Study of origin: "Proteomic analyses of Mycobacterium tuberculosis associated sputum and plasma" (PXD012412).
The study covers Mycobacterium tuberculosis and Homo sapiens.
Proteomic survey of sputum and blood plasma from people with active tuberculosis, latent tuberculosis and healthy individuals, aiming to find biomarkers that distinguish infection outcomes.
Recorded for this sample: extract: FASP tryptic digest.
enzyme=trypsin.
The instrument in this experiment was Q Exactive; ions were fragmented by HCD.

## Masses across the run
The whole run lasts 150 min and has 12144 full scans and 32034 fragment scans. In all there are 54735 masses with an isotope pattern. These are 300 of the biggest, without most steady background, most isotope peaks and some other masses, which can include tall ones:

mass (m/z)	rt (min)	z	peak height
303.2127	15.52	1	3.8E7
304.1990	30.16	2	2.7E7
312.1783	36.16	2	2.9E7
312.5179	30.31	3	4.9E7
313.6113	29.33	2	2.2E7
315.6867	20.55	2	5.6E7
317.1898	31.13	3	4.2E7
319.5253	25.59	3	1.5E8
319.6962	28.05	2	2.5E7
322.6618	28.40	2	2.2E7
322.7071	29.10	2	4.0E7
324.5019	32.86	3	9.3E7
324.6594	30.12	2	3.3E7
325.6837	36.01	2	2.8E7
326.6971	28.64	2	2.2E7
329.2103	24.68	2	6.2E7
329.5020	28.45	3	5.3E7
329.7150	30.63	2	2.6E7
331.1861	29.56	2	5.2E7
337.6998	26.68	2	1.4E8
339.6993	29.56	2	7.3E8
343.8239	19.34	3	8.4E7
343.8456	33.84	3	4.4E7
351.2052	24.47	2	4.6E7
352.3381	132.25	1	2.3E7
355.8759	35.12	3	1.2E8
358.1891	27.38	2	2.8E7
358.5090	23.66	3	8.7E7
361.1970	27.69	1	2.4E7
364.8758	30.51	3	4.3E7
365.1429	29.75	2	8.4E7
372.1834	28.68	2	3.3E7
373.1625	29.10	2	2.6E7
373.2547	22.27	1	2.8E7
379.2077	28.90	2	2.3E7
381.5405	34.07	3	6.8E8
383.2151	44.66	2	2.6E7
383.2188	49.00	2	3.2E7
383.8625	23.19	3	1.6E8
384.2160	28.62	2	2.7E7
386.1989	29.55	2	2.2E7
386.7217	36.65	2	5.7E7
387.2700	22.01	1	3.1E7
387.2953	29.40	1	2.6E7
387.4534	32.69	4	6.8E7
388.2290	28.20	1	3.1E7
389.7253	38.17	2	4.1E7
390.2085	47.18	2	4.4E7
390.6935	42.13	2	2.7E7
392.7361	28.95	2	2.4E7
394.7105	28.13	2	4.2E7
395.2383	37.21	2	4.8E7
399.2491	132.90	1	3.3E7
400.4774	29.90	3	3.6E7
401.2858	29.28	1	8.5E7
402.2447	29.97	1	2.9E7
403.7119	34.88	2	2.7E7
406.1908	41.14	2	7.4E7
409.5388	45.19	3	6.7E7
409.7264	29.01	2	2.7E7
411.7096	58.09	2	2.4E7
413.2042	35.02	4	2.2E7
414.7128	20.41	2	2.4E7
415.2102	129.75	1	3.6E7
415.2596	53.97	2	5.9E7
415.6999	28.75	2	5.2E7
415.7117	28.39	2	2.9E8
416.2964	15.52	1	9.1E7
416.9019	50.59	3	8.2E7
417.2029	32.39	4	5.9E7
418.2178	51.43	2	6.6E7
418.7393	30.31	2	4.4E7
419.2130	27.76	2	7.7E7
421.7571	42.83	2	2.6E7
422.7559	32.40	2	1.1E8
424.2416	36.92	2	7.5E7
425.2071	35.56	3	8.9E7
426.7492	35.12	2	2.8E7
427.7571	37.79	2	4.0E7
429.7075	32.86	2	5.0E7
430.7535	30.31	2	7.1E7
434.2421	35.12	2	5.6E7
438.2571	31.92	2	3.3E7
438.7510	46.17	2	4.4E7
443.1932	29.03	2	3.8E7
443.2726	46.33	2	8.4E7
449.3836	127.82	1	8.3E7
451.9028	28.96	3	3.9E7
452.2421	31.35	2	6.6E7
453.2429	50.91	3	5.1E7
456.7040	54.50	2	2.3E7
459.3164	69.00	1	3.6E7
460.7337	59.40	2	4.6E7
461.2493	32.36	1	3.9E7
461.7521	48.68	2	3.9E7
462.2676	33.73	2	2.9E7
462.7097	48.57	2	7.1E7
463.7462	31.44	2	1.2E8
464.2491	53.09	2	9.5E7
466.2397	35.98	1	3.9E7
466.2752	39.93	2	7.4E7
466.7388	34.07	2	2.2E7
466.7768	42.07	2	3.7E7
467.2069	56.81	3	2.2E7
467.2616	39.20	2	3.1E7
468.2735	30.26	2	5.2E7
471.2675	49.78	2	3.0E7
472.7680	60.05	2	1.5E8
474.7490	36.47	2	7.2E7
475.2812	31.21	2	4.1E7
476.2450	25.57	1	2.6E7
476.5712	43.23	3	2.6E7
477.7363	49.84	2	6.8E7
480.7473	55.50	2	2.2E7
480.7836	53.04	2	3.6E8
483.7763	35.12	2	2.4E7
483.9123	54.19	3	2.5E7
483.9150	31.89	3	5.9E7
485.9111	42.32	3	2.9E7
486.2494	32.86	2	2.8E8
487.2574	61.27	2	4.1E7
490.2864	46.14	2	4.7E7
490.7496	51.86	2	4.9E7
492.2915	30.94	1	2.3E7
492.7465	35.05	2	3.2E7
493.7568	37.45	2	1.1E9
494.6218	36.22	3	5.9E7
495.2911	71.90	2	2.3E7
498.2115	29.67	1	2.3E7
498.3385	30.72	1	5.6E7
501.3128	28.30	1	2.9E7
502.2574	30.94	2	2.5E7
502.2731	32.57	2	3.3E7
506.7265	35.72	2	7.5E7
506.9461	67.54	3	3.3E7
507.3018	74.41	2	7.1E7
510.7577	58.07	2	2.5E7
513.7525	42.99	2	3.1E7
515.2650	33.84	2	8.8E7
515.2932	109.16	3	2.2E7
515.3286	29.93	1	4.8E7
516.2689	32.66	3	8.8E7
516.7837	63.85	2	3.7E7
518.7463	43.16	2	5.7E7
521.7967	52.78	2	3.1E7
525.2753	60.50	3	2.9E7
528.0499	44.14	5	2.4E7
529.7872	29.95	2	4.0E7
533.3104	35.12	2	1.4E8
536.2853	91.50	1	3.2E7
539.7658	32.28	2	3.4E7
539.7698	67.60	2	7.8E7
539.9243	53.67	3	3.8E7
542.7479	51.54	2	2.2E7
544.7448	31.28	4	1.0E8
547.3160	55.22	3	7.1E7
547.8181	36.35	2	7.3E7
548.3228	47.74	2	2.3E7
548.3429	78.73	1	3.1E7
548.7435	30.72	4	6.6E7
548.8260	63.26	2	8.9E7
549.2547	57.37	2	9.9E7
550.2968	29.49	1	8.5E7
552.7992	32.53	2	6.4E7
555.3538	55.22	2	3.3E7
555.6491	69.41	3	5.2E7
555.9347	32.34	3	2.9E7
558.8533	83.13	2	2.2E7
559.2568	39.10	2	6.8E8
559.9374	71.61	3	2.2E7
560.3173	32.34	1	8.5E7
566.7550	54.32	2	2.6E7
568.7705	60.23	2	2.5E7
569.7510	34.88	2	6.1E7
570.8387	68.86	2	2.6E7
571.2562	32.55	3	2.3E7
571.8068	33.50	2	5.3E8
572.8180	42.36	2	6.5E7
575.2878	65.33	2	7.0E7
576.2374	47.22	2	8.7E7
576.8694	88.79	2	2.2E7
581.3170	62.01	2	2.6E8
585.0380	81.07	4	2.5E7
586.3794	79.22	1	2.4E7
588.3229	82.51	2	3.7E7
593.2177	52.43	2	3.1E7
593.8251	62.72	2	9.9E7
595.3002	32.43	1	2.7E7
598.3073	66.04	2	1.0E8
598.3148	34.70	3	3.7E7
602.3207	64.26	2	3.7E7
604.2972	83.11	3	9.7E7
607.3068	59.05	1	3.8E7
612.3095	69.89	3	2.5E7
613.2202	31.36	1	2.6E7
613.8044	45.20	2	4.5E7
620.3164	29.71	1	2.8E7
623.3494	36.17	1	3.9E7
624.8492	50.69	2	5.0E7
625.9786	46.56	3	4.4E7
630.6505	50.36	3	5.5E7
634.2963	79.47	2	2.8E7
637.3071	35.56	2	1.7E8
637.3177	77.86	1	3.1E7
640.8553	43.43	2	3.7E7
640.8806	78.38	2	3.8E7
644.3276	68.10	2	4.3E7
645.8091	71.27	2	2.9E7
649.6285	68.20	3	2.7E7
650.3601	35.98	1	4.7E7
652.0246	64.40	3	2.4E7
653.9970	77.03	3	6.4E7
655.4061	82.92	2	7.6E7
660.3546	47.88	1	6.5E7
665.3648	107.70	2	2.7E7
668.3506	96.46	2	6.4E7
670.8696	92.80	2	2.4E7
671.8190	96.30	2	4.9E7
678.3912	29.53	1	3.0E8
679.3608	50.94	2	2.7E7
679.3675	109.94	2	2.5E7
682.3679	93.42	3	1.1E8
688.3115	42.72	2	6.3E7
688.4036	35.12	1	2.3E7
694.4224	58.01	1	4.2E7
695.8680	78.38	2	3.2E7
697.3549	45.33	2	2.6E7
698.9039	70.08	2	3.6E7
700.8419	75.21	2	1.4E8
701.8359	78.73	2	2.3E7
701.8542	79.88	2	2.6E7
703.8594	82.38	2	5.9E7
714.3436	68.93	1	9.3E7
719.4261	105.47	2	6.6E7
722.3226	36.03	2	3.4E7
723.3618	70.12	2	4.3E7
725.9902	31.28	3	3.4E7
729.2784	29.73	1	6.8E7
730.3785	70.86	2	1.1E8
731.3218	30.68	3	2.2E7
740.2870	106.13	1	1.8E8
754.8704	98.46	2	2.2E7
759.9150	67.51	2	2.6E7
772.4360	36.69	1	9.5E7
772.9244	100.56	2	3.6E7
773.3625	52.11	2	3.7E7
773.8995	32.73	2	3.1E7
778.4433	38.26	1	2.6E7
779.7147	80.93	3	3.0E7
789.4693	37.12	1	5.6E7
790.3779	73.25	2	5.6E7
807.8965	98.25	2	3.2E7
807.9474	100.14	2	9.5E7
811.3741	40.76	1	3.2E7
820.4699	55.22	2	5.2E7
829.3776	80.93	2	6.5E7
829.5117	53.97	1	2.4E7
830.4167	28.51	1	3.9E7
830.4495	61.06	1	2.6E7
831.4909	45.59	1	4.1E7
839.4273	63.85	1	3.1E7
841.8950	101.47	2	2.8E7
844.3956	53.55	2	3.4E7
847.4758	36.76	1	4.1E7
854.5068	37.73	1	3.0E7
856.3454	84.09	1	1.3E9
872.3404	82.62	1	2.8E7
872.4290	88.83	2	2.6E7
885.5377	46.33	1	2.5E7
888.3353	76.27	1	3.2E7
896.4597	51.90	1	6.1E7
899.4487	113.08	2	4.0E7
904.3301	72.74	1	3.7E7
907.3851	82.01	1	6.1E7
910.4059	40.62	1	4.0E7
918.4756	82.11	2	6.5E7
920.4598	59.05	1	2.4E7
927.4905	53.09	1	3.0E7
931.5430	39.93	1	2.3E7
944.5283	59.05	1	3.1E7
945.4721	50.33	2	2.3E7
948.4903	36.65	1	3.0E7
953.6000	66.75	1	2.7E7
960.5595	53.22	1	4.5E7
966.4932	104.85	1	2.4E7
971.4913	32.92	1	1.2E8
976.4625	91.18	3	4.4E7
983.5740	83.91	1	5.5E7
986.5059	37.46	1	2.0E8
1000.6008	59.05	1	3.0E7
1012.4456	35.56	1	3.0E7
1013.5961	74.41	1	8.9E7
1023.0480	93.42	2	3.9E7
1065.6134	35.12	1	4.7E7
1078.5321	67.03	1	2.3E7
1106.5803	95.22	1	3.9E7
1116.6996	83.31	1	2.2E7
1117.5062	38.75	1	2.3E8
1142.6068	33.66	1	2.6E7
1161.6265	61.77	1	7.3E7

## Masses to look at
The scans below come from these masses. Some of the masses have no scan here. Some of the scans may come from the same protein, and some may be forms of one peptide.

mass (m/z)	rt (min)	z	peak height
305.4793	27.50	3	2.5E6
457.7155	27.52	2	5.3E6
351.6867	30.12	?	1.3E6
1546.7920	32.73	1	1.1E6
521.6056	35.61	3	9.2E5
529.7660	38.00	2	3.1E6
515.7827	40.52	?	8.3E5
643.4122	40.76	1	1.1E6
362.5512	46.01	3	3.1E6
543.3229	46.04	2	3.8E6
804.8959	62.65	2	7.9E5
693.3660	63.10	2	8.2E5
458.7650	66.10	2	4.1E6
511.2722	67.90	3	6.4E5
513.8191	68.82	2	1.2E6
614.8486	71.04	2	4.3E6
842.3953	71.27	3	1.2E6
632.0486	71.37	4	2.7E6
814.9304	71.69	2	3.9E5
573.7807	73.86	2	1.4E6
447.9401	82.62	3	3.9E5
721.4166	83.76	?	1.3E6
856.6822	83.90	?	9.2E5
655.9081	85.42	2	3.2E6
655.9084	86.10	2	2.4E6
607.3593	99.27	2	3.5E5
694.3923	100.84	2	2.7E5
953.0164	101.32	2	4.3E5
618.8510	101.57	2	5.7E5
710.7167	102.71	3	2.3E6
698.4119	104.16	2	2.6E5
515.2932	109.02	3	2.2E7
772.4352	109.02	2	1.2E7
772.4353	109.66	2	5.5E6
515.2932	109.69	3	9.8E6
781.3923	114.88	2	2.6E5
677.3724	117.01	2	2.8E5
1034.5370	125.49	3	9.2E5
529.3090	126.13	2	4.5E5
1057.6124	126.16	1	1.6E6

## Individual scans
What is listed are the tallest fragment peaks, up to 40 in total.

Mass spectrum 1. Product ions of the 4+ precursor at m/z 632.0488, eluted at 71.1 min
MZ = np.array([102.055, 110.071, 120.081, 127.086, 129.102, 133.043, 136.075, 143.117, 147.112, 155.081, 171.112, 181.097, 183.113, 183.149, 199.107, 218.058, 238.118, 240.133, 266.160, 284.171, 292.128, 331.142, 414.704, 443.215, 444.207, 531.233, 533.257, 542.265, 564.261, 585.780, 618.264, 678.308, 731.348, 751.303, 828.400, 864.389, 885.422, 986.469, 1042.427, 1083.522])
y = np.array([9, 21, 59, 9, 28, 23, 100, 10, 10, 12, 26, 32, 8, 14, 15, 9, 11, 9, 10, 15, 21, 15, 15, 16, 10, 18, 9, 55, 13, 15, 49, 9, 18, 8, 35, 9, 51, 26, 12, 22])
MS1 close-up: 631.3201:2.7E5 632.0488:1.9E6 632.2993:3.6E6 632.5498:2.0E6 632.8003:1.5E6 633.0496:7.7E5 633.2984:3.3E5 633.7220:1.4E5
Peptide call: YQKEEFC[Carbamidomethyl]GLLSSPTGPLSSC[Carbamidomethyl]HK
Certainty: almost certain, 99%
Identified fragments:
147.11: y1
284.17: y2
531.23: y4
618.26: y5
731.35: y6
828.40: y7
414.70: y7(2+)
885.42: y8
443.22: y8(2+)
986.47: y9
1083.52: y10
542.27: y10(2+)
585.78: y11(2+)
292.13: b2
678.31: b5
1042.43: b8
129.10: y1-18
266.16: y2-18
533.26: y10-18(2+)
331.14: b5-17(2+)
127.09: internal-GP-28
143.12: internal-GL-28
155.08: internal-GP
171.11: internal-GL
181.10: internal-PT-18
199.11: internal-PT
218.06: internal-C[Carbamidomethyl]G
102.06: imm. E
110.07: imm. H
120.08: imm. F
133.04: imm. C(cam)
136.08: imm. Y

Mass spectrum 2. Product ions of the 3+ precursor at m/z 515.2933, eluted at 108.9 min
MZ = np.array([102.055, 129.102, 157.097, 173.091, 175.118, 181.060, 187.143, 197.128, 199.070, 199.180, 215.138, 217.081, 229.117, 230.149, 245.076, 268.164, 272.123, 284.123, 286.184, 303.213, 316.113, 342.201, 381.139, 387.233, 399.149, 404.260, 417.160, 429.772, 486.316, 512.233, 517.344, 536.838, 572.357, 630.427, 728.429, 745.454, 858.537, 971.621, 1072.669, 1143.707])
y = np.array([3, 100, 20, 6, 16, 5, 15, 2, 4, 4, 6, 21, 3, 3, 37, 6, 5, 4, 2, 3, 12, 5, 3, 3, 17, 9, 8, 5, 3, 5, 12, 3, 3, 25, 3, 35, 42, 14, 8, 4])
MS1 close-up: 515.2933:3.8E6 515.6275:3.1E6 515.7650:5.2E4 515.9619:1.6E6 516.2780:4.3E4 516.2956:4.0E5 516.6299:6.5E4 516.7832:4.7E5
Peptide call: GVDEATIIDILTKR
Certainty: almost certain, 99%
Identified fragments:
175.12: y1
303.21: y2
404.26: y3
517.34: y4
630.43: y5
745.45: y6
858.54: y7
429.77: y7(2+)
971.62: y8
486.32: y8(2+)
1072.67: y9
536.84: y9(2+)
1143.71: y10
572.36: y10(2+)
157.10: b2
272.12: b3
286.18: y2-17
387.23: y3-17
728.43: y6-17
129.10: a2
173.09: internal-AT
187.14: internal-TI-28
197.13: internal-TI-18
215.14: internal-TI
217.08: internal-DE-28
229.12: internal-ID
230.15: internal-TK
245.08: internal-DE
316.11: internal-DEA
342.20: internal-IID
417.16: internal-DEAT
102.06: imm. E

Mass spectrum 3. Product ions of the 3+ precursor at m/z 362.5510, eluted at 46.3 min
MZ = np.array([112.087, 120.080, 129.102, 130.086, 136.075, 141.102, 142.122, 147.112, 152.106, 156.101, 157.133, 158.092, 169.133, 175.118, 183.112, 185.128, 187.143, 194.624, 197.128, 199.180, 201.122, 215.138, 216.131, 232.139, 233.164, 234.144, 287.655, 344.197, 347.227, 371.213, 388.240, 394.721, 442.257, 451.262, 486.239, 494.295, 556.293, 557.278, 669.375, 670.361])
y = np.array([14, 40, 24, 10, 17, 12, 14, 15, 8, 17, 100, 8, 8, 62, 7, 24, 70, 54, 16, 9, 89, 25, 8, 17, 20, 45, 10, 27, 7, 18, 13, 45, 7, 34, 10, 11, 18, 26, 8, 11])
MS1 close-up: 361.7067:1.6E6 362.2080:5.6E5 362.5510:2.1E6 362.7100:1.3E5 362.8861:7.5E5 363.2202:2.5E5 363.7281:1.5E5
Peptide call: ALLTLADGRR
Certainty: almost certain, 99%
Identified fragments:
175.12: y1
388.24: y3
194.62: y3(2+)
287.66: y5(2+)
344.20: y6(2+)
394.72: y7(2+)
451.26: y8(2+)
185.13: b2
158.09: y1-17
371.21: y3-17
486.24: y4-17
556.29: y5-18
557.28: y5-17
669.38: y6-18
670.36: y6-17
442.26: y8-18(2+)
157.13: a2
187.14: internal-LT-28
197.13: internal-LT-18
215.14: internal-LT
112.09: imm. R-17

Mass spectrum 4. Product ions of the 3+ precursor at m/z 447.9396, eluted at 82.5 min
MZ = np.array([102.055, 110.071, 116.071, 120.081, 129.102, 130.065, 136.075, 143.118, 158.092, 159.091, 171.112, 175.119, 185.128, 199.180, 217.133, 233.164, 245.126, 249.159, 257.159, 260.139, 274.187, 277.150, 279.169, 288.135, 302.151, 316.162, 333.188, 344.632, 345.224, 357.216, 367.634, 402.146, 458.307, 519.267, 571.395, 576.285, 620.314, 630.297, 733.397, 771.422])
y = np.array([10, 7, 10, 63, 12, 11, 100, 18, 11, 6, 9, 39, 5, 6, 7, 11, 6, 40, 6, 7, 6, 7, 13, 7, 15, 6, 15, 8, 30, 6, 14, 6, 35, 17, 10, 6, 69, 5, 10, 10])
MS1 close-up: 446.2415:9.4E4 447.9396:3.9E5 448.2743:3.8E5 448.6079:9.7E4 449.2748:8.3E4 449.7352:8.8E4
Peptide call: KLDITAEILAVR
Certainty: almost certain, 99%
Identified fragments:
175.12: y1
274.19: y2
345.22: y3
458.31: y4
571.40: y5
357.22: b3
771.42: b7
158.09: y1-17
257.16: y2-17
102.06: imm. E

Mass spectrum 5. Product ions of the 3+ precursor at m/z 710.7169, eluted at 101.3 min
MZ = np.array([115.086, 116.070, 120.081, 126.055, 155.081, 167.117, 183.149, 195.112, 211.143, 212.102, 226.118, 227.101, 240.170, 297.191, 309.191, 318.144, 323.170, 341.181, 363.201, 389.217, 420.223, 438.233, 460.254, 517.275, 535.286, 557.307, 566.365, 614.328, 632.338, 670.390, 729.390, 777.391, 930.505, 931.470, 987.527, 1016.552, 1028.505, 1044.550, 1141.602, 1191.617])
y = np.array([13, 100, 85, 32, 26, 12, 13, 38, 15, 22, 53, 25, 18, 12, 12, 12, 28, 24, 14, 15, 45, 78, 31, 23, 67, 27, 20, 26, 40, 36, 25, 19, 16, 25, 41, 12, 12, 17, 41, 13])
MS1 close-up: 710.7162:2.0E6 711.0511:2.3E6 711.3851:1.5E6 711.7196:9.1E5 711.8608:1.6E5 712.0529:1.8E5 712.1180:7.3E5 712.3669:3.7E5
Peptide call: IPPPPPAPYGPGIFPPPPPQP
Certainty: almost certain, 99%
Identified fragments:
116.07: y1
341.18: y3
438.23: y4
535.29: y5
632.34: y6
729.39: y7
211.14: b2
670.39: b7
930.51: b9
987.53: b10
1141.60: b12
226.12: y2-18
227.10: y2-17
323.17: y3-18
420.22: y4-18
183.15: a2
155.08: internal-GP
167.12: internal-PP-28
195.11: internal-PP
212.10: internal-GPG
318.14: internal-PYG
363.20: internal-PPPA
389.22: internal-PPPP
460.25: internal-PPPPA
517.28: internal-PPPPQ
557.31: internal-PPPPPA
614.33: internal-PPPPPQ
120.08: imm. F

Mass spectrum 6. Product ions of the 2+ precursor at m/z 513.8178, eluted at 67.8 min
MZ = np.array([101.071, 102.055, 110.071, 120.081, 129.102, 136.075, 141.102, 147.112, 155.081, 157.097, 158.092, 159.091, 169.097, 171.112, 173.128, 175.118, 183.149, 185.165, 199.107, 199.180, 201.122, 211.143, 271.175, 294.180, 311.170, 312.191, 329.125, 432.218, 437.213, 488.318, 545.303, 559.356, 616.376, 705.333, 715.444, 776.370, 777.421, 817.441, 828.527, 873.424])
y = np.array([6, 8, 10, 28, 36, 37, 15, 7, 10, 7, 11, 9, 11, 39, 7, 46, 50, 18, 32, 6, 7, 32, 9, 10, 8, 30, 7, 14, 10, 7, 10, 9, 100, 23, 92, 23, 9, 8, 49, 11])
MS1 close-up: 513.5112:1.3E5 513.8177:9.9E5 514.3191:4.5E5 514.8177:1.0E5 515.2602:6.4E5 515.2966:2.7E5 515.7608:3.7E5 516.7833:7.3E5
Peptide call: TPLVGASLLR
Certainty: almost certain, 99%
Identified fragments:
175.12: y1
488.32: y4
559.36: y5
616.38: y6
715.44: y7
828.53: y8
199.11: b2
312.19: b3
158.09: y1-17
271.18: y2-17
294.18: b3-18
171.11: a2
129.10: internal-VG-28
157.10: internal-VG
173.13: internal-SL-28
183.15: internal-PL-28
201.12: internal-SL
211.14: internal-PL

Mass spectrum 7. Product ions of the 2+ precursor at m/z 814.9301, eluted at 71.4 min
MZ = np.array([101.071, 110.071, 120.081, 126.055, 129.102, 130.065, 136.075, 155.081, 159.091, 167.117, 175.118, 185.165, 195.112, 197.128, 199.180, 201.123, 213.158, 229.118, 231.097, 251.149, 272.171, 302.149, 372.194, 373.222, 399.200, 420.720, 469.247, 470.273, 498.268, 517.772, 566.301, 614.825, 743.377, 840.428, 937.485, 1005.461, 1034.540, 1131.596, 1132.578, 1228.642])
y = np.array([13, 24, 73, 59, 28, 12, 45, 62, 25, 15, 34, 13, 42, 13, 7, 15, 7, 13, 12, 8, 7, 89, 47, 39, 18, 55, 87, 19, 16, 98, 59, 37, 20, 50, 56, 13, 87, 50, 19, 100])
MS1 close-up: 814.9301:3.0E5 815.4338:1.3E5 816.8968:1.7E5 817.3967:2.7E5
Peptide call: PGFVPPPPPPPYGPGR
Certainty: almost certain, 99%
Identified fragments:
175.12: y1
743.38: y7
840.43: y8
420.72: y8(2+)
937.49: y9
469.25: y9(2+)
1034.54: y10
517.77: y10(2+)
1131.60: y11
566.30: y11(2+)
1228.64: y12
614.83: y12(2+)
155.08: b2
302.15: b3
498.27: b5
470.27: a5
167.12: internal-PP-28
195.11: internal-PP
197.13: internal-VP
120.08: imm. F
136.08: imm. Y

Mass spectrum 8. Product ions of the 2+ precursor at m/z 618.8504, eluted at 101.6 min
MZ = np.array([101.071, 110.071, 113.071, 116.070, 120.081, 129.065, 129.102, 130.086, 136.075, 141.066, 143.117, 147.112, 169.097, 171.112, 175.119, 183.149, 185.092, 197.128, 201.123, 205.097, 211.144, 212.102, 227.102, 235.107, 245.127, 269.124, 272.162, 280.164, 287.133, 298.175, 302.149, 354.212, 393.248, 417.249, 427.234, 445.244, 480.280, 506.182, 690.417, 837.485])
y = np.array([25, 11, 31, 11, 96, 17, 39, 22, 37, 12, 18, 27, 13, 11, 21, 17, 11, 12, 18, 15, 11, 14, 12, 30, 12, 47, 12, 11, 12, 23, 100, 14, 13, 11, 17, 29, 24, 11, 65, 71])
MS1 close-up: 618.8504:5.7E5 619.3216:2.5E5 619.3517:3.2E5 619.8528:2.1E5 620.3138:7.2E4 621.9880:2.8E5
Peptide call: GATGIFPLSFVK
Certainty: almost certain, 99%
Identified fragments:
147.11: y1
393.25: y3
480.28: y4
690.42: y6
837.49: y7
129.07: b2
287.13: b4
129.10: y1-18
130.09: y1-17
212.10: b3-18
269.12: b4-18
101.07: a2
143.12: internal-GI-28
171.11: internal-GI
183.15: internal-PL-28
201.12: internal-LS
211.14: internal-PL
235.11: internal-SF
245.13: internal-FP
272.16: internal-TGI
280.16: internal-PLS-18
298.18: internal-PLS
445.24: internal-FPLS
120.08: imm. F

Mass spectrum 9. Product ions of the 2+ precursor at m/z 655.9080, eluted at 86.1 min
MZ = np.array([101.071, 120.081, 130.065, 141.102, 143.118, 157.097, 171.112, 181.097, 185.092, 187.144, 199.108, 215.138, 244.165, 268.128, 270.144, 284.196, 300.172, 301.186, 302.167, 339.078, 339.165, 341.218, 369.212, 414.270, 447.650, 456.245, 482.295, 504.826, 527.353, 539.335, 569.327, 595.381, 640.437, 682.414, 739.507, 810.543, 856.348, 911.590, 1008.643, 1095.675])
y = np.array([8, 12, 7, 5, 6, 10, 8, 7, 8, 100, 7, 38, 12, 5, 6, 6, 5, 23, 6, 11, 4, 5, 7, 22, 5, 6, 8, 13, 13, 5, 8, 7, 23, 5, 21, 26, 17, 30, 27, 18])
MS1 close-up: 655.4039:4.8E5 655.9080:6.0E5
Peptide call: NVIGERLLGLPK via the M+2 peak
Certainty: about even, 45%
Alternatives: another sequence or form (about even, 55%)
Identified fragments:
244.17: y2
414.27: y4
527.35: y5
640.44: y6
1095.68: y10

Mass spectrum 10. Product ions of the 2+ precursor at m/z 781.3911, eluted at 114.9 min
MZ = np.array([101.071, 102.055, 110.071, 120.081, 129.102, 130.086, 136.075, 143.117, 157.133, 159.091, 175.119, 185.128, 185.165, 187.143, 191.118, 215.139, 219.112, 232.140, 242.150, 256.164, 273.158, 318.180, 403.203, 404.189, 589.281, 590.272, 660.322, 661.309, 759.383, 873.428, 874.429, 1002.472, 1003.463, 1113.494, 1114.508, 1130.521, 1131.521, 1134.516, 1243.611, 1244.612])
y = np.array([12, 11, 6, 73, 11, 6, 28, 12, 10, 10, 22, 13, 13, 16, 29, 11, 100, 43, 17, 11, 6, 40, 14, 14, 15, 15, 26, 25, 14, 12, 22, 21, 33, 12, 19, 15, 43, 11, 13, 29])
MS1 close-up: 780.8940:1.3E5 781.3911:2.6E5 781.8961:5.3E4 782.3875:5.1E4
Peptide call: FAVLQEN[Deamidated]VAWGNGR
Certainty: about even, 40%
Alternatives: FAVLQ[Deamidated]ENVAWGNGR (less likely, 30%); FAVLQENVAWGN[Deamidated]GR (less likely, 25%)
Positional isomers that this scan does not fully resolve.
Identified fragments (top candidate):
175.12: y1
232.14: y2
403.20: y4
589.28: y5
660.32: y6
759.38: y7
874.43: y8
1003.46: y9
1131.52: y10
1244.61: y11
219.11: b2
318.18: b3
1113.49: y10-18
1114.51: y10-17
191.12: a2
242.15: internal-LQ
101.07: imm. Q
102.06: imm. E
120.08: imm. F
159.09: imm. W

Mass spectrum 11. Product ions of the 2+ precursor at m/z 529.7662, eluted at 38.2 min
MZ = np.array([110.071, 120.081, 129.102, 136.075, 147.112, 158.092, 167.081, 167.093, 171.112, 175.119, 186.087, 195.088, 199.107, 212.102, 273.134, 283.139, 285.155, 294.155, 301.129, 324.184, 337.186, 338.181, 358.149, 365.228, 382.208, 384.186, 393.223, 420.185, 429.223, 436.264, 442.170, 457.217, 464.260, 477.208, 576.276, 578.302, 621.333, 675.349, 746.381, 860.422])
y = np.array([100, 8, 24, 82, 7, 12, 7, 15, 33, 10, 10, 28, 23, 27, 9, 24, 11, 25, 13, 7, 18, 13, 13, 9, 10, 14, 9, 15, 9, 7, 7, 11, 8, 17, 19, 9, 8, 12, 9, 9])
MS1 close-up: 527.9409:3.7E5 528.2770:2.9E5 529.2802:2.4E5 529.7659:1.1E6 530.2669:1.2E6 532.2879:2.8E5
Peptide call: TPNAVVGHYT
Certainty: almost certain, 99%
Identified fragments:
420.19: y3
477.21: y4
576.28: y5
675.35: y6
746.38: y7
860.42: y8
199.11: b2
384.19: b4
621.33: b7-18
171.11: a2
285.16: a3
158.09: internal-NA-28
167.09: internal-GH-28
186.09: internal-NA
195.09: internal-GH
212.10: internal-PN
273.13: internal-HY-28
283.14: internal-PNA
294.16: internal-VGH
301.13: internal-HY
358.15: internal-GHY
382.21: internal-PNAV
393.22: internal-VVGH
457.22: internal-VGHY
110.07: imm. H
136.08: imm. Y

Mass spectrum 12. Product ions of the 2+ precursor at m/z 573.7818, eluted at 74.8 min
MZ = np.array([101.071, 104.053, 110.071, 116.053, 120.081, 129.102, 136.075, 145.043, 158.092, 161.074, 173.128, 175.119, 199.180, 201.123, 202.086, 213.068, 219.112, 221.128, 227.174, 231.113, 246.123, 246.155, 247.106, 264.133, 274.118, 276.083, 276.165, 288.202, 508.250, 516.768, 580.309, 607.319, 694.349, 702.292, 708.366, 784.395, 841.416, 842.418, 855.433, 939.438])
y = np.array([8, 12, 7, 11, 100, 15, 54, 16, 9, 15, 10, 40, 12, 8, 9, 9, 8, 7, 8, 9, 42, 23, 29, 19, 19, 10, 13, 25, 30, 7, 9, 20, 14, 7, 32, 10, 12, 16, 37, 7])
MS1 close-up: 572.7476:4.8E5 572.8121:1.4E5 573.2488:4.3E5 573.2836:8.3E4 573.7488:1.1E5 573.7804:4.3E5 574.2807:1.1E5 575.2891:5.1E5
Peptide call: QYFTVFDRA
Certainty: almost certain, 99%
Identified fragments:
246.16: y2
508.25: y4
607.32: y5
708.37: y6
855.43: y7
274.12: b2-18
101.07: a1
264.13: a2
173.13: internal-TV-28
201.12: internal-TV
120.08: imm. F
136.08: imm. Y

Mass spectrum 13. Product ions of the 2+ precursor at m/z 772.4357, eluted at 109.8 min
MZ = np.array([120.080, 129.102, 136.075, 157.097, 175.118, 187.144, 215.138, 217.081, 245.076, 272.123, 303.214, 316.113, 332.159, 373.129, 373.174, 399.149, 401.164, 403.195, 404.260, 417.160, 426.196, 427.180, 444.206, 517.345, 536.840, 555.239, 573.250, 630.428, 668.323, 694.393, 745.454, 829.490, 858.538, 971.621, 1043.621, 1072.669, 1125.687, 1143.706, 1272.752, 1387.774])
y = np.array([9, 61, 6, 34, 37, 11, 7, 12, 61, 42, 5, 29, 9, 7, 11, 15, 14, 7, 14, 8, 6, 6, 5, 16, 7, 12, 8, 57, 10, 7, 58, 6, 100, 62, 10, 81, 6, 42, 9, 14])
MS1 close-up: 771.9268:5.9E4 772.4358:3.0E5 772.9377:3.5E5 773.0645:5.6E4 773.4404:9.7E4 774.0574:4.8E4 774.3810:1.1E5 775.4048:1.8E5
Same neutral mass as scan 2, at another charge. The peaks in common include that scan's y4, y5, y6, y7, y8, y9, y9(2+) and y10.
Peptide call: GVDEATIIDILTKR
Certainty: almost certain, 99%
Identified fragments:
175.12: y1
303.21: y2
404.26: y3
517.35: y4
630.43: y5
745.45: y6
858.54: y7
971.62: y8
1072.67: y9
536.84: y9(2+)
1143.71: y10
1272.75: y11
1387.77: y12
694.39: y12(2+)
157.10: b2
272.12: b3
401.16: b4
573.25: b6
1125.69: y10-18
555.24: b6-18
668.32: b7-18
129.10: a2
187.14: internal-TI-28
215.14: internal-TI
217.08: internal-DE-28
245.08: internal-DE
316.11: internal-DEA
417.16: internal-DEAT

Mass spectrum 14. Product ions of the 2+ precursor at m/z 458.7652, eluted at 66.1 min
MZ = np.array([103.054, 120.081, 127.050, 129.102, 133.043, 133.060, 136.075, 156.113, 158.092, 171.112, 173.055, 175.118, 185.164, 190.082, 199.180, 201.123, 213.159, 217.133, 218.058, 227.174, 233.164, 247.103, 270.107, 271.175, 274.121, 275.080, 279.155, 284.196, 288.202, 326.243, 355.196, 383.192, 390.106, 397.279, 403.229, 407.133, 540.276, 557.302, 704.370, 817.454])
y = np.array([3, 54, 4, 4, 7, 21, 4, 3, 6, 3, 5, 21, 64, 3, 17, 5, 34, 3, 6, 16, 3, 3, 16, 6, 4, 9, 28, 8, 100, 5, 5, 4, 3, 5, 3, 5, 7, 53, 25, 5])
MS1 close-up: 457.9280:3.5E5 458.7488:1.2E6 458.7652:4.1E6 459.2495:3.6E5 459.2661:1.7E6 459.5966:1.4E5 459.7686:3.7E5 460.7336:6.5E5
Peptide call: VLFPGDLR
Certainty: almost certain, 99%
Identified fragments:
175.12: y1
288.20: y2
403.23: y3
557.30: y5
279.16: y5(2+)
704.37: y6
817.45: y7
213.16: b2
158.09: y1-17
271.18: y2-17
540.28: y5-17
185.16: a2
173.06: internal-GD
270.11: internal-PGD
383.19: internal-PGDL
120.08: imm. F

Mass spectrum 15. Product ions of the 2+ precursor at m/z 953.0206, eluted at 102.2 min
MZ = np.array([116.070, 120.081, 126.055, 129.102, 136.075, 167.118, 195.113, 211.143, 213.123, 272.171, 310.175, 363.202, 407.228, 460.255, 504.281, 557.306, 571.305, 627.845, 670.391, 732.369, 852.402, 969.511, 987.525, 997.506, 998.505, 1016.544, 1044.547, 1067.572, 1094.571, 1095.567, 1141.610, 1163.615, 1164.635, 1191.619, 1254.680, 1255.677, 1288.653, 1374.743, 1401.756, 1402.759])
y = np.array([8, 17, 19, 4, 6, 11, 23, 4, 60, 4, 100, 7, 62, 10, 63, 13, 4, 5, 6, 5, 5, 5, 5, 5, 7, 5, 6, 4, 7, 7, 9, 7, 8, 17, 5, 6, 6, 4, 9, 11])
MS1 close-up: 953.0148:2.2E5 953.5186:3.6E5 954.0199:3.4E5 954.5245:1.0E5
Against scan 5, this peptide measures about 225.10 Da lighter. The peaks in common include that scan's b2, b7, b10, b12 and y1. Shifted by that mass: scan 5's y5 to 310.18 (y3 here), y6 to 407.23 (y4 here), y7 to 504.28 (y5 here).
Peptide call: IPPPPPAPYGPGIFPPPPP
Certainty: almost certain, 99%
Identified fragments:
116.07: y1
213.12: y2
310.18: y3
407.23: y4
504.28: y5
211.14: b2
670.39: b7
987.53: b10
1141.61: b12
1254.68: b13
1401.76: b14
195.11: y2-18
969.51: b10-18
363.20: internal-PPPA
460.26: internal-PPPPA
557.31: internal-PPPPPA
120.08: imm. F
136.08: imm. Y
1255.68: b13 isotope
1402.76: b14 isotope

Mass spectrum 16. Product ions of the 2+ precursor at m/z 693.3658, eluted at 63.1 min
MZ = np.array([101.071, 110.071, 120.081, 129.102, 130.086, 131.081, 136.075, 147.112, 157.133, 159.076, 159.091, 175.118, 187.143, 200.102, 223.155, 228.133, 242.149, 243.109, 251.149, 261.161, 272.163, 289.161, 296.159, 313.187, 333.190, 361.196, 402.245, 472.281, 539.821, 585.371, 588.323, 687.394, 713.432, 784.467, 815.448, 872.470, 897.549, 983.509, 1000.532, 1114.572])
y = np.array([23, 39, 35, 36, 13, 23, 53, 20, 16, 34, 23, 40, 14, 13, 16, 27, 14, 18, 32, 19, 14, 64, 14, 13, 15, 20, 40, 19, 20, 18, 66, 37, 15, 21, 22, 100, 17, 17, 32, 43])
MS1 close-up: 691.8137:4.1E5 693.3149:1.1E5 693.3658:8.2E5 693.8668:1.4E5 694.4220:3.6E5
Peptide call: SALNQGQVWIGGR
Certainty: almost certain, 99%
Identified fragments:
175.12: y1
289.16: y3
402.25: y4
588.32: y5
687.39: y6
815.45: y7
872.47: y8
1000.53: y9
1114.57: y10
159.08: b2
272.16: b3
983.51: y9-17
131.08: a2
228.13: internal-LN
243.11: internal-NQ
101.07: imm. Q
159.09: imm. W

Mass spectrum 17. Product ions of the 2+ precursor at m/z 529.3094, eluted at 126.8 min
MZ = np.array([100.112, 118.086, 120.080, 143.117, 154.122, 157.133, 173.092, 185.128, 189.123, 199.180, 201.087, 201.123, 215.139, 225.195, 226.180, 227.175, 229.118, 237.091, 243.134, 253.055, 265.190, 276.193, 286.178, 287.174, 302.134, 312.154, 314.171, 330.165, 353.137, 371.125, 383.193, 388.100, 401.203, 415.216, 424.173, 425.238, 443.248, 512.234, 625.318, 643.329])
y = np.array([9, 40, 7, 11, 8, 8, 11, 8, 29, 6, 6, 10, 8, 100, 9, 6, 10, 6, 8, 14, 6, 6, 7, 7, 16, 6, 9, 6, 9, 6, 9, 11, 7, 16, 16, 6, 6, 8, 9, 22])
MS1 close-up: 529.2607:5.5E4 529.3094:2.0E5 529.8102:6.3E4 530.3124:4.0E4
Peptide call: LDITAEILAV
Certainty: almost certain, 98%
Identified fragments:
118.09: y1
189.12: y2
229.12: b2
443.25: b4
643.33: b6
425.24: b4-18
625.32: b6-18
201.12: a2
286.18: internal-ITA
302.13: internal-TAE
312.15: internal-DIT-18
314.17: internal-AEI
330.17: internal-DIT
401.20: internal-DITA
415.22: internal-ITAE

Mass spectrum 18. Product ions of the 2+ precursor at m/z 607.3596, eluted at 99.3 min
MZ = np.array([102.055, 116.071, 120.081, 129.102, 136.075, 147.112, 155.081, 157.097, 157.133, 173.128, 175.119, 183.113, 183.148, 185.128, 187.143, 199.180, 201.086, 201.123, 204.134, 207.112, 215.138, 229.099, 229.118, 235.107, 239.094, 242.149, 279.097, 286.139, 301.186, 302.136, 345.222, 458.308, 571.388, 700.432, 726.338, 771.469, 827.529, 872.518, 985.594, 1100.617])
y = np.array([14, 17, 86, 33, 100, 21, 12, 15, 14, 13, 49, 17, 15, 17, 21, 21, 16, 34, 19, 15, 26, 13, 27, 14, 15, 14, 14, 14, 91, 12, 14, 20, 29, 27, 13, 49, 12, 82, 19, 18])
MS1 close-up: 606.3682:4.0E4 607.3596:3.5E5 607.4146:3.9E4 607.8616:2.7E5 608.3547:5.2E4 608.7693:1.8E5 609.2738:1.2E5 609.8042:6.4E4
Compared with scan 4, the neutral mass is about 128.09 Da lighter. Recurring here: scan 4's y1, y3, y4 and y5. Moved by the same mass: that scan's b3 to 229.12 (b2 here).
Peptide call: LDITAEILAVR
Certainty: almost certain, 99%
Identified fragments:
175.12: y1
345.22: y3
458.31: y4
571.39: y5
700.43: y6
771.47: y7
872.52: y8
985.59: y9
1100.62: y10
229.12: b2
201.12: a2
302.14: internal-TAE
102.06: imm. E

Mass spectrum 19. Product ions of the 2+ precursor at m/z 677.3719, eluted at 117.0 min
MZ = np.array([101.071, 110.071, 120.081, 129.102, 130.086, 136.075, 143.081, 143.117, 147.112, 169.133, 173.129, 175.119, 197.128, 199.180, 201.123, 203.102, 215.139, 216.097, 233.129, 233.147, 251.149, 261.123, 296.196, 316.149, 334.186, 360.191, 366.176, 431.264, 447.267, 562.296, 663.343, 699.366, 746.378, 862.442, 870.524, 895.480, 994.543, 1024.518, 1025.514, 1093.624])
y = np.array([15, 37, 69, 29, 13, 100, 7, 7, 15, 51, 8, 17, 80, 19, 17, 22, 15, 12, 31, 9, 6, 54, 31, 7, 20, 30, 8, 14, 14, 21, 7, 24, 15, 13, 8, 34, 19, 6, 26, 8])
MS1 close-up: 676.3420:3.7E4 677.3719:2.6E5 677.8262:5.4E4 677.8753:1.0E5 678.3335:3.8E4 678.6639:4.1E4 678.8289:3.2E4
Peptide call: YPVVPVHLDTTI
Certainty: highly likely, 90%
Identified fragments:
233.15: y2
699.37: y6
895.48: y8
994.54: y9
1093.62: y10
261.12: b2
360.19: b3
215.14: y2-18
233.13: a2
296.20: internal-PVV
334.19: internal-PVH
366.18: internal-HLD
447.27: internal-PVHL
562.30: internal-PVHLD
663.34: internal-PVHLDT
110.07: imm. H
136.08: imm. Y

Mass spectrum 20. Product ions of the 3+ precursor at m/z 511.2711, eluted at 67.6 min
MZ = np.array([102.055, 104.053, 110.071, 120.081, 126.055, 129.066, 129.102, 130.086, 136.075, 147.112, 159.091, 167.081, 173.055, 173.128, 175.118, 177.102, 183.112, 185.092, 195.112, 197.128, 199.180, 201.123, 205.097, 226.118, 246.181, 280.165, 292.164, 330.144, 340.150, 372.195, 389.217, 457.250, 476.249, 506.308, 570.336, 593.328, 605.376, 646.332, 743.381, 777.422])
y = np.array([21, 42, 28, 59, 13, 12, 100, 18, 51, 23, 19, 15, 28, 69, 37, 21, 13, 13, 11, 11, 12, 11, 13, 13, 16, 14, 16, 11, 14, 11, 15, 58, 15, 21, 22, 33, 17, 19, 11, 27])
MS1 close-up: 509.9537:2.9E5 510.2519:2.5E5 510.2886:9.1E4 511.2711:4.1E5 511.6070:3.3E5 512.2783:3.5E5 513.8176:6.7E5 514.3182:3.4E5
Against scan 7, this peptide measures about 97.05 Da lighter. Recurring here: that scan's y1 and y7. Shifted by that mass, divided by the ion's charge: that scan's b3 to 205.10 (b2 here), y8(2+) to 372.20 (y7(2+) here).
Peptide call: GFVPPPPPPPYGPGR
Certainty: about even, 55%
Alternatives: another sequence or form (about even, 45%)
Identified fragments:
175.12: y1
646.33: y6
743.38: y7
372.20: y7(2+)
205.10: b2
177.10: a2
292.16: internal-PPP
389.22: internal-PPPP
120.08: imm. F
136.08: imm. Y

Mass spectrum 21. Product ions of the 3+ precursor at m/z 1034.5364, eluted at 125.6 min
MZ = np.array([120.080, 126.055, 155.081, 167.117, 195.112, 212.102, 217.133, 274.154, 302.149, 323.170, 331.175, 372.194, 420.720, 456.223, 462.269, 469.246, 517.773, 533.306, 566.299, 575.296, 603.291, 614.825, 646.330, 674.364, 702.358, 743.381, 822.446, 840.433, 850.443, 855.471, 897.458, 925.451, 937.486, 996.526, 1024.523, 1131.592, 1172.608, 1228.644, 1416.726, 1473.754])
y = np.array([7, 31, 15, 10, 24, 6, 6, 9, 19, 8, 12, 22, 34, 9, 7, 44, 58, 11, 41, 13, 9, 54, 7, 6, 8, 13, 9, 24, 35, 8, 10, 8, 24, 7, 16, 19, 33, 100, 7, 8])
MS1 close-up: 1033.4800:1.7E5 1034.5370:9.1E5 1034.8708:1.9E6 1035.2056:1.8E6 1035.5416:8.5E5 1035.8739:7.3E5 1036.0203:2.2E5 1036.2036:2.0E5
Relative to scan 7, the neutral mass is about 1472.74 Da heavier. Shared peaks include that scan's y8(2+), y9, y9(2+), y10(2+), y11, y11(2+), y12 and y12(2+).
Peptide call: GPYPPGPLAPPQPFGPGFVPPPPPPPYGPGR
Certainty: highly likely, 90%
Identified fragments:
646.33: y6
743.38: y7
372.19: y7(2+)
840.43: y8
420.72: y8(2+)
937.49: y9
469.25: y9(2+)
517.77: y10(2+)
1131.59: y11
566.30: y11(2+)
1228.64: y12
614.83: y12(2+)
155.08: b2
850.44: b9
1172.61: b12
1416.73: b14
1473.75: b15
822.45: a9
167.12: internal-PP-28
195.11: internal-PP
212.10: internal-GPG
302.15: internal-PFG
323.17: internal-PPQ
456.22: internal-PFGPG
462.27: internal-PPGPL
533.31: internal-PPGPLA
603.29: internal-PFGPGF
120.08: imm. F

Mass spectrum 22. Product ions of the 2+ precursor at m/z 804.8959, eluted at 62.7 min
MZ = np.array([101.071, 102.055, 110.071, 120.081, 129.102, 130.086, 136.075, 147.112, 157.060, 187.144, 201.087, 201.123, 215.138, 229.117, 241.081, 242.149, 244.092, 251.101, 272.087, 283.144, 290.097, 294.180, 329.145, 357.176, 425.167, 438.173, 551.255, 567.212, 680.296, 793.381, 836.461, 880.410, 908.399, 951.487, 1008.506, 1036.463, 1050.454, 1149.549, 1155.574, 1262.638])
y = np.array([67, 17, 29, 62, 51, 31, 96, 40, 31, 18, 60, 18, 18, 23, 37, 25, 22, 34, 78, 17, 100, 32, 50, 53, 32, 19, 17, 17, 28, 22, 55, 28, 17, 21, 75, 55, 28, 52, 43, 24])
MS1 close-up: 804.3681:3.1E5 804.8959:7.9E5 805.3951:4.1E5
Peptide call: IDQLEGDHQLIQEA
Certainty: highly likely, 85%
Alternatives: another sequence or form (less likely, 15%)
Identified fragments:
229.12: b2
357.18: b3
908.40: b8
1036.46: b9
1149.55: b10
1262.64: b11
201.09: y2-18
329.15: y3-18
201.12: a2
880.41: a8
438.17: internal-GDHQ
101.07: imm. Q
102.06: imm. E
110.07: imm. H

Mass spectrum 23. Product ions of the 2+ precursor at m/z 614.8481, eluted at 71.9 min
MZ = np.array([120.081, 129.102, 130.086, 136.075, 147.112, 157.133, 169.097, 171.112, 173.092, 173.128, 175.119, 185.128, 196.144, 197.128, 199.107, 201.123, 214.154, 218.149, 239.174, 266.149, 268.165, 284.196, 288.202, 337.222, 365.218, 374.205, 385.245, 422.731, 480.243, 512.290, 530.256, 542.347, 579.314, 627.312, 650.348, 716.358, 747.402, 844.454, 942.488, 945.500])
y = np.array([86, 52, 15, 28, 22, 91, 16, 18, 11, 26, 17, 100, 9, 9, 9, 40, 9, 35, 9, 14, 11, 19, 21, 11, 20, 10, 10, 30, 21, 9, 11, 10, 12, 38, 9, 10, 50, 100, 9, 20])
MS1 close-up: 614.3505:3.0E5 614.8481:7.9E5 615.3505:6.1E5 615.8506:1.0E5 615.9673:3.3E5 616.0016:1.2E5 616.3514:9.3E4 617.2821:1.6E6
Peptide call: ALVTPPAVFDAK
Certainty: almost certain, 99%
Identified fragments:
147.11: y1
218.15: y2
480.24: y4
579.31: y5
650.35: y6
747.40: y7
374.21: y7(2+)
844.45: y8
422.73: y8(2+)
945.50: y9
185.13: b2
284.20: b3
385.25: b4
129.10: y1-18
130.09: y1-17
201.12: y2-17
157.13: a2
169.10: internal-PA
171.11: internal-AV
199.11: internal-TP
266.15: internal-PPA
268.17: internal-PAV
365.22: internal-PPAV
530.26: internal-PAVFD
627.31: internal-PPAVFD
120.08: imm. F

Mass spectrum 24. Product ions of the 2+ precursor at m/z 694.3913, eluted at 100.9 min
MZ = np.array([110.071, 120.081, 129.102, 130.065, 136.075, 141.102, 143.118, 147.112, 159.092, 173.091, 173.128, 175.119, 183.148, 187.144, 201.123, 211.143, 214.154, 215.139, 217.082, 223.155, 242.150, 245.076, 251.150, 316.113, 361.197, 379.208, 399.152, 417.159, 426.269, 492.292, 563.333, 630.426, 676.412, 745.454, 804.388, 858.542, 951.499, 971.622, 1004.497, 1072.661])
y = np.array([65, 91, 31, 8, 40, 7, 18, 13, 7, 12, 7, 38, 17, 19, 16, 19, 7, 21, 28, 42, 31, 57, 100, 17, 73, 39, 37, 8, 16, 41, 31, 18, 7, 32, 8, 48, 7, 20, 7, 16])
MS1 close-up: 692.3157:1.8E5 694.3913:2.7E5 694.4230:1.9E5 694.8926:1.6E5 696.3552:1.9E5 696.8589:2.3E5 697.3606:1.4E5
Against scan 13, the neutral mass is about 156.09 Da lighter. The peaks in common include that scan's y1, y5, y6, y7, y8 and y9. Shifted by that mass: scan 13's b4 to 245.08 (b2 here), b6 to 417.16 (b4 here).
Peptide call: DEATIIDILTKR
Certainty: almost certain, 99%
Identified fragments:
175.12: y1
630.43: y5
745.45: y6
858.54: y7
971.62: y8
1072.66: y9
245.08: b2
316.11: b3
417.16: b4
399.15: b4-18
217.08: a2

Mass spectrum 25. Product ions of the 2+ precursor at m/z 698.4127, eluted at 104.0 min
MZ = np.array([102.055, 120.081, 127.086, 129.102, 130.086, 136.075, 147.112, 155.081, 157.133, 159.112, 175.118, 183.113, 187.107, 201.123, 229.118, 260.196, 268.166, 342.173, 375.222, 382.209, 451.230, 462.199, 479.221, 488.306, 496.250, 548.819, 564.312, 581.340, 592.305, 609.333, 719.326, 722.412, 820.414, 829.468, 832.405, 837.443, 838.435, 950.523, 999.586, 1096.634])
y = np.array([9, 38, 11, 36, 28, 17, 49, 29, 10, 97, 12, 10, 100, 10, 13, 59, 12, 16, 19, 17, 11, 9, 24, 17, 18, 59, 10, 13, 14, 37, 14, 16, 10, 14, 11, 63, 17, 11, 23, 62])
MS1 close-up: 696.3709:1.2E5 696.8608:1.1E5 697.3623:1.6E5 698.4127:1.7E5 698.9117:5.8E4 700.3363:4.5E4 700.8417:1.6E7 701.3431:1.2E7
Peptide call: SVIPGLNNIIDIK
Certainty: almost certain, 99%
Identified fragments:
147.11: y1
260.20: y2
375.22: y3
488.31: y4
829.47: y7
999.59: y9
1096.63: y10
548.82: y10(2+)
187.11: b2
129.10: y1-18
130.09: y1-17
159.11: a2
127.09: internal-PG-28
155.08: internal-PG
201.12: internal-ID-28
229.12: internal-ID
268.17: internal-IPG
342.17: internal-LNN
382.21: internal-PGLN
496.25: internal-PGLNN
609.33: internal-PGLNNI

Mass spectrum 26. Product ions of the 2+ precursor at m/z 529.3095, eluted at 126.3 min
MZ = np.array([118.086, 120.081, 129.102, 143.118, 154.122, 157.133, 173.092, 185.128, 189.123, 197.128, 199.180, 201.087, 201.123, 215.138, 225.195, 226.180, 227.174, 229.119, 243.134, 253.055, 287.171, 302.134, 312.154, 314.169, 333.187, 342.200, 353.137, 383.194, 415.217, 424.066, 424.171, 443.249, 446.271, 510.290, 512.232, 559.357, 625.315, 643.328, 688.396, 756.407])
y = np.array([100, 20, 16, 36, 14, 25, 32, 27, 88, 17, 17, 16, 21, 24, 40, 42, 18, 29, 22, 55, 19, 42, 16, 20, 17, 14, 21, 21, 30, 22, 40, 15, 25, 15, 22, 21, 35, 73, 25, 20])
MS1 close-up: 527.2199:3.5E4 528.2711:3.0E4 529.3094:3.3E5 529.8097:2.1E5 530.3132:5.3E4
Same precursor as scan 17 and at about the same time. Shared peaks include scan 17's b2, b4, b6, y1 and y2.
Peptide call: LDITAEILAV
Certainty: almost certain, 99%
Identified fragments:
118.09: y1
189.12: y2
229.12: b2
342.20: b3
443.25: b4
643.33: b6
756.41: b7
625.32: b6-18
201.12: a2
302.13: internal-TAE
314.17: internal-AEI
415.22: internal-ITAE

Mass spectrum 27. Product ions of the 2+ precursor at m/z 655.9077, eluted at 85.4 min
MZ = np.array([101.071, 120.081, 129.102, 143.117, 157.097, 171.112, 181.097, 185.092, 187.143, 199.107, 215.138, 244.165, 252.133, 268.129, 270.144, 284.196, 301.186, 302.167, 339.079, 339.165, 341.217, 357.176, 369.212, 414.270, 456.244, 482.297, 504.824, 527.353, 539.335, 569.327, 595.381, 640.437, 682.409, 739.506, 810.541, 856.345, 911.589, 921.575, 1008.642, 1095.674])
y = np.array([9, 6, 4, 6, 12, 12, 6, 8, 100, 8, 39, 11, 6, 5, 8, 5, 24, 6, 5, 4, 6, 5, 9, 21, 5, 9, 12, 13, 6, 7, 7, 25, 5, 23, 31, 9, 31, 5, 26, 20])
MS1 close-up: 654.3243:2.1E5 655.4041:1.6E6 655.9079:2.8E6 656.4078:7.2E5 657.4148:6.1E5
Peptide call: NVIGERLLGLPK via the M+2 peak
Certainty: about even, 55%
Alternatives: another sequence or form (about even, 45%)
Identified fragments:
244.17: y2
414.27: y4
527.35: y5
640.44: y6
1095.67: y10
129.10: y1-18
539.34: y10-18(2+)

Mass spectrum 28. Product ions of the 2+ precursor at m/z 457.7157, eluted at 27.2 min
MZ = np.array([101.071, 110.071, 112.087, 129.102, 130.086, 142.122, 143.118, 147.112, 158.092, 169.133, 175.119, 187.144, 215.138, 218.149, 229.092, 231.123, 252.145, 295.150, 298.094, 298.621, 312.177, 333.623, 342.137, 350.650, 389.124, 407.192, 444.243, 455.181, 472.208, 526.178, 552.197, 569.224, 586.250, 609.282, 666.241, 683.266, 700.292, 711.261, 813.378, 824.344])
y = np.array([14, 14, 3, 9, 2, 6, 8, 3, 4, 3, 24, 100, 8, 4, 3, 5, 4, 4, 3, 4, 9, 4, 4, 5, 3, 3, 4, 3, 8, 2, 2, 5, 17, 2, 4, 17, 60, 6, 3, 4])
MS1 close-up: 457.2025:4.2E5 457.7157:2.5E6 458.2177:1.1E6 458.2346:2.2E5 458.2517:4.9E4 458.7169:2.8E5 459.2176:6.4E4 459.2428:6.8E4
Peptide call: TLNNC[Carbamidomethyl]HR
Certainty: almost certain, 99%
Identified fragments:
175.12: y1
312.18: y2
472.21: y3
586.25: y4
700.29: y5
350.65: y5(2+)
813.38: y6
407.19: y6(2+)
215.14: b2
158.09: y1-17
295.15: y2-17
455.18: y3-17
569.22: y4-17
683.27: y5-17
342.14: y5-17(2+)
187.14: a2
229.09: internal-NN
298.09: internal-C[Carbamidomethyl]H
389.12: internal-NNC[Carbamidomethyl]
526.18: internal-NNC[Carbamidomethyl]H
110.07: imm. H
112.09: imm. R-17

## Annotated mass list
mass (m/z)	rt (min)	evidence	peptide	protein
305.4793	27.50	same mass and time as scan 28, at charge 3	TLNNC[Carbamidomethyl]HR	RNASE3
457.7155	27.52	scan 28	TLNNC[Carbamidomethyl]HR	RNASE3
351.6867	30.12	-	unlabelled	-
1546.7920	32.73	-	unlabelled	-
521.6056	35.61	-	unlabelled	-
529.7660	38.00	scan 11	TPNAVVGHYT	CRISP3
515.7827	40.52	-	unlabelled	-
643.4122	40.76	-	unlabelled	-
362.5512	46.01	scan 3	ALLTLADGRR	ANXA3
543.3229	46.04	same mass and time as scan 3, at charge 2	ALLTLADGRR	ANXA3
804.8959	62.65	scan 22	IDQLEGDHQLIQEA	ACTN1
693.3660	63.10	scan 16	SALNQGQVWIGGR	PRG2
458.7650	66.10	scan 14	VLFPGDLR	MMP9
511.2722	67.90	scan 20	GFVPPPPPPPYGPGR (uncertain)	SMR3B, if the peptide is right
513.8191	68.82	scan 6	TPLVGASLLR	BPIFA1
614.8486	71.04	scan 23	ALVTPPAVFDAK	ANXA3
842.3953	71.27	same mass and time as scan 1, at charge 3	YQKEEFC[Carbamidomethyl]GLLSSPTGPLSSC[Carbamidomethyl]HK	FCGBP
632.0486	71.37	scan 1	YQKEEFC[Carbamidomethyl]GLLSSPTGPLSSC[Carbamidomethyl]HK	FCGBP
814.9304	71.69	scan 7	PGFVPPPPPPPYGPGR	SMR3B
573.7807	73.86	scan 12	QYFTVFDRA	PGA4 (or a close relative)
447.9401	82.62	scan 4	KLDITAEILAVR	BPIFA1
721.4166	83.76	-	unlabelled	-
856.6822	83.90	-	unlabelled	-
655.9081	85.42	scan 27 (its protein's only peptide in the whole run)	NVIGERLLGLPK via the M+2 peak (uncertain)	fadE17, if the peptide is right (rests on one peptide)
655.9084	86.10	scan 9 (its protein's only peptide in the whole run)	NVIGERLLGLPK via the M+2 peak (only a guess)	fadE17, if the peptide is right (rests on one peptide)
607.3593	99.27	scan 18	LDITAEILAVR	BPIFA1
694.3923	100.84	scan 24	DEATIIDILTKR	ANXA1
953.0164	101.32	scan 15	IPPPPPAPYGPGIFPPPPP	SMR3B
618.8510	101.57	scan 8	GATGIFPLSFVK	NCF4
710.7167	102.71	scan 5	IPPPPPAPYGPGIFPPPPPQP	SMR3B
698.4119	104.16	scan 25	SVIPGLNNIIDIK	BPIFA1
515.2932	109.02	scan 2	GVDEATIIDILTKR	ANXA1
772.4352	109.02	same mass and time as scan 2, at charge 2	GVDEATIIDILTKR	ANXA1
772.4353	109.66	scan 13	GVDEATIIDILTKR	ANXA1
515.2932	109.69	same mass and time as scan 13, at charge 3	GVDEATIIDILTKR	ANXA1
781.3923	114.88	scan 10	FAVLQEN[Deamidated]VAWGNGR (site uncertain)	FCGBP
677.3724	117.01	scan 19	YPVVPVHLDTTI	RNASE3
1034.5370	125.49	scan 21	GPYPPGPLAPPQPFGPGFVPPPPPPPYGPGR	SMR3B
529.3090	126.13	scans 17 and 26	LDITAEILAV	BPIFA1
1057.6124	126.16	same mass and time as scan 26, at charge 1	LDITAEILAV	BPIFA1

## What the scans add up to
- Scans 1 and 10: 2 peptides of IgGFc-binding protein (FCGBP, Q9Y6R7). These scans cover residues 1291-1304 and 1455-1476 of its 5405 residues.
- Scans 2, 13 and 24: 2 peptides of Annexin A1 (ANXA1, P04083). These scans cover residues 59-72 of its 346 residues.
- Scans 3 and 23: 2 peptides of Annexin A3 (ANXA3, P12429). These scans cover residues 86-97 and 155-164 of its 323 residues.
- Scans 4, 6, 17, 18, 25 and 26: 5 peptides of BPI fold-containing family A member 1 (BPIFA1, Q9NP55). These scans cover residues 97-109, 143-152 and 156-167 of its 256 residues.
- Scans 5, 7, 15 and 21: 4 peptides of Submaxillary gland androgen-regulated protein 3B (SMR3B, P02814). These scans cover residues 28-79 of its 79 residues. Scan 20 may belong here too.
- Scans 19 and 28: 2 peptides of Eosinophil cationic protein (RNASE3, P12724). These scans cover residues 94-100 and 149-160 of its 160 residues.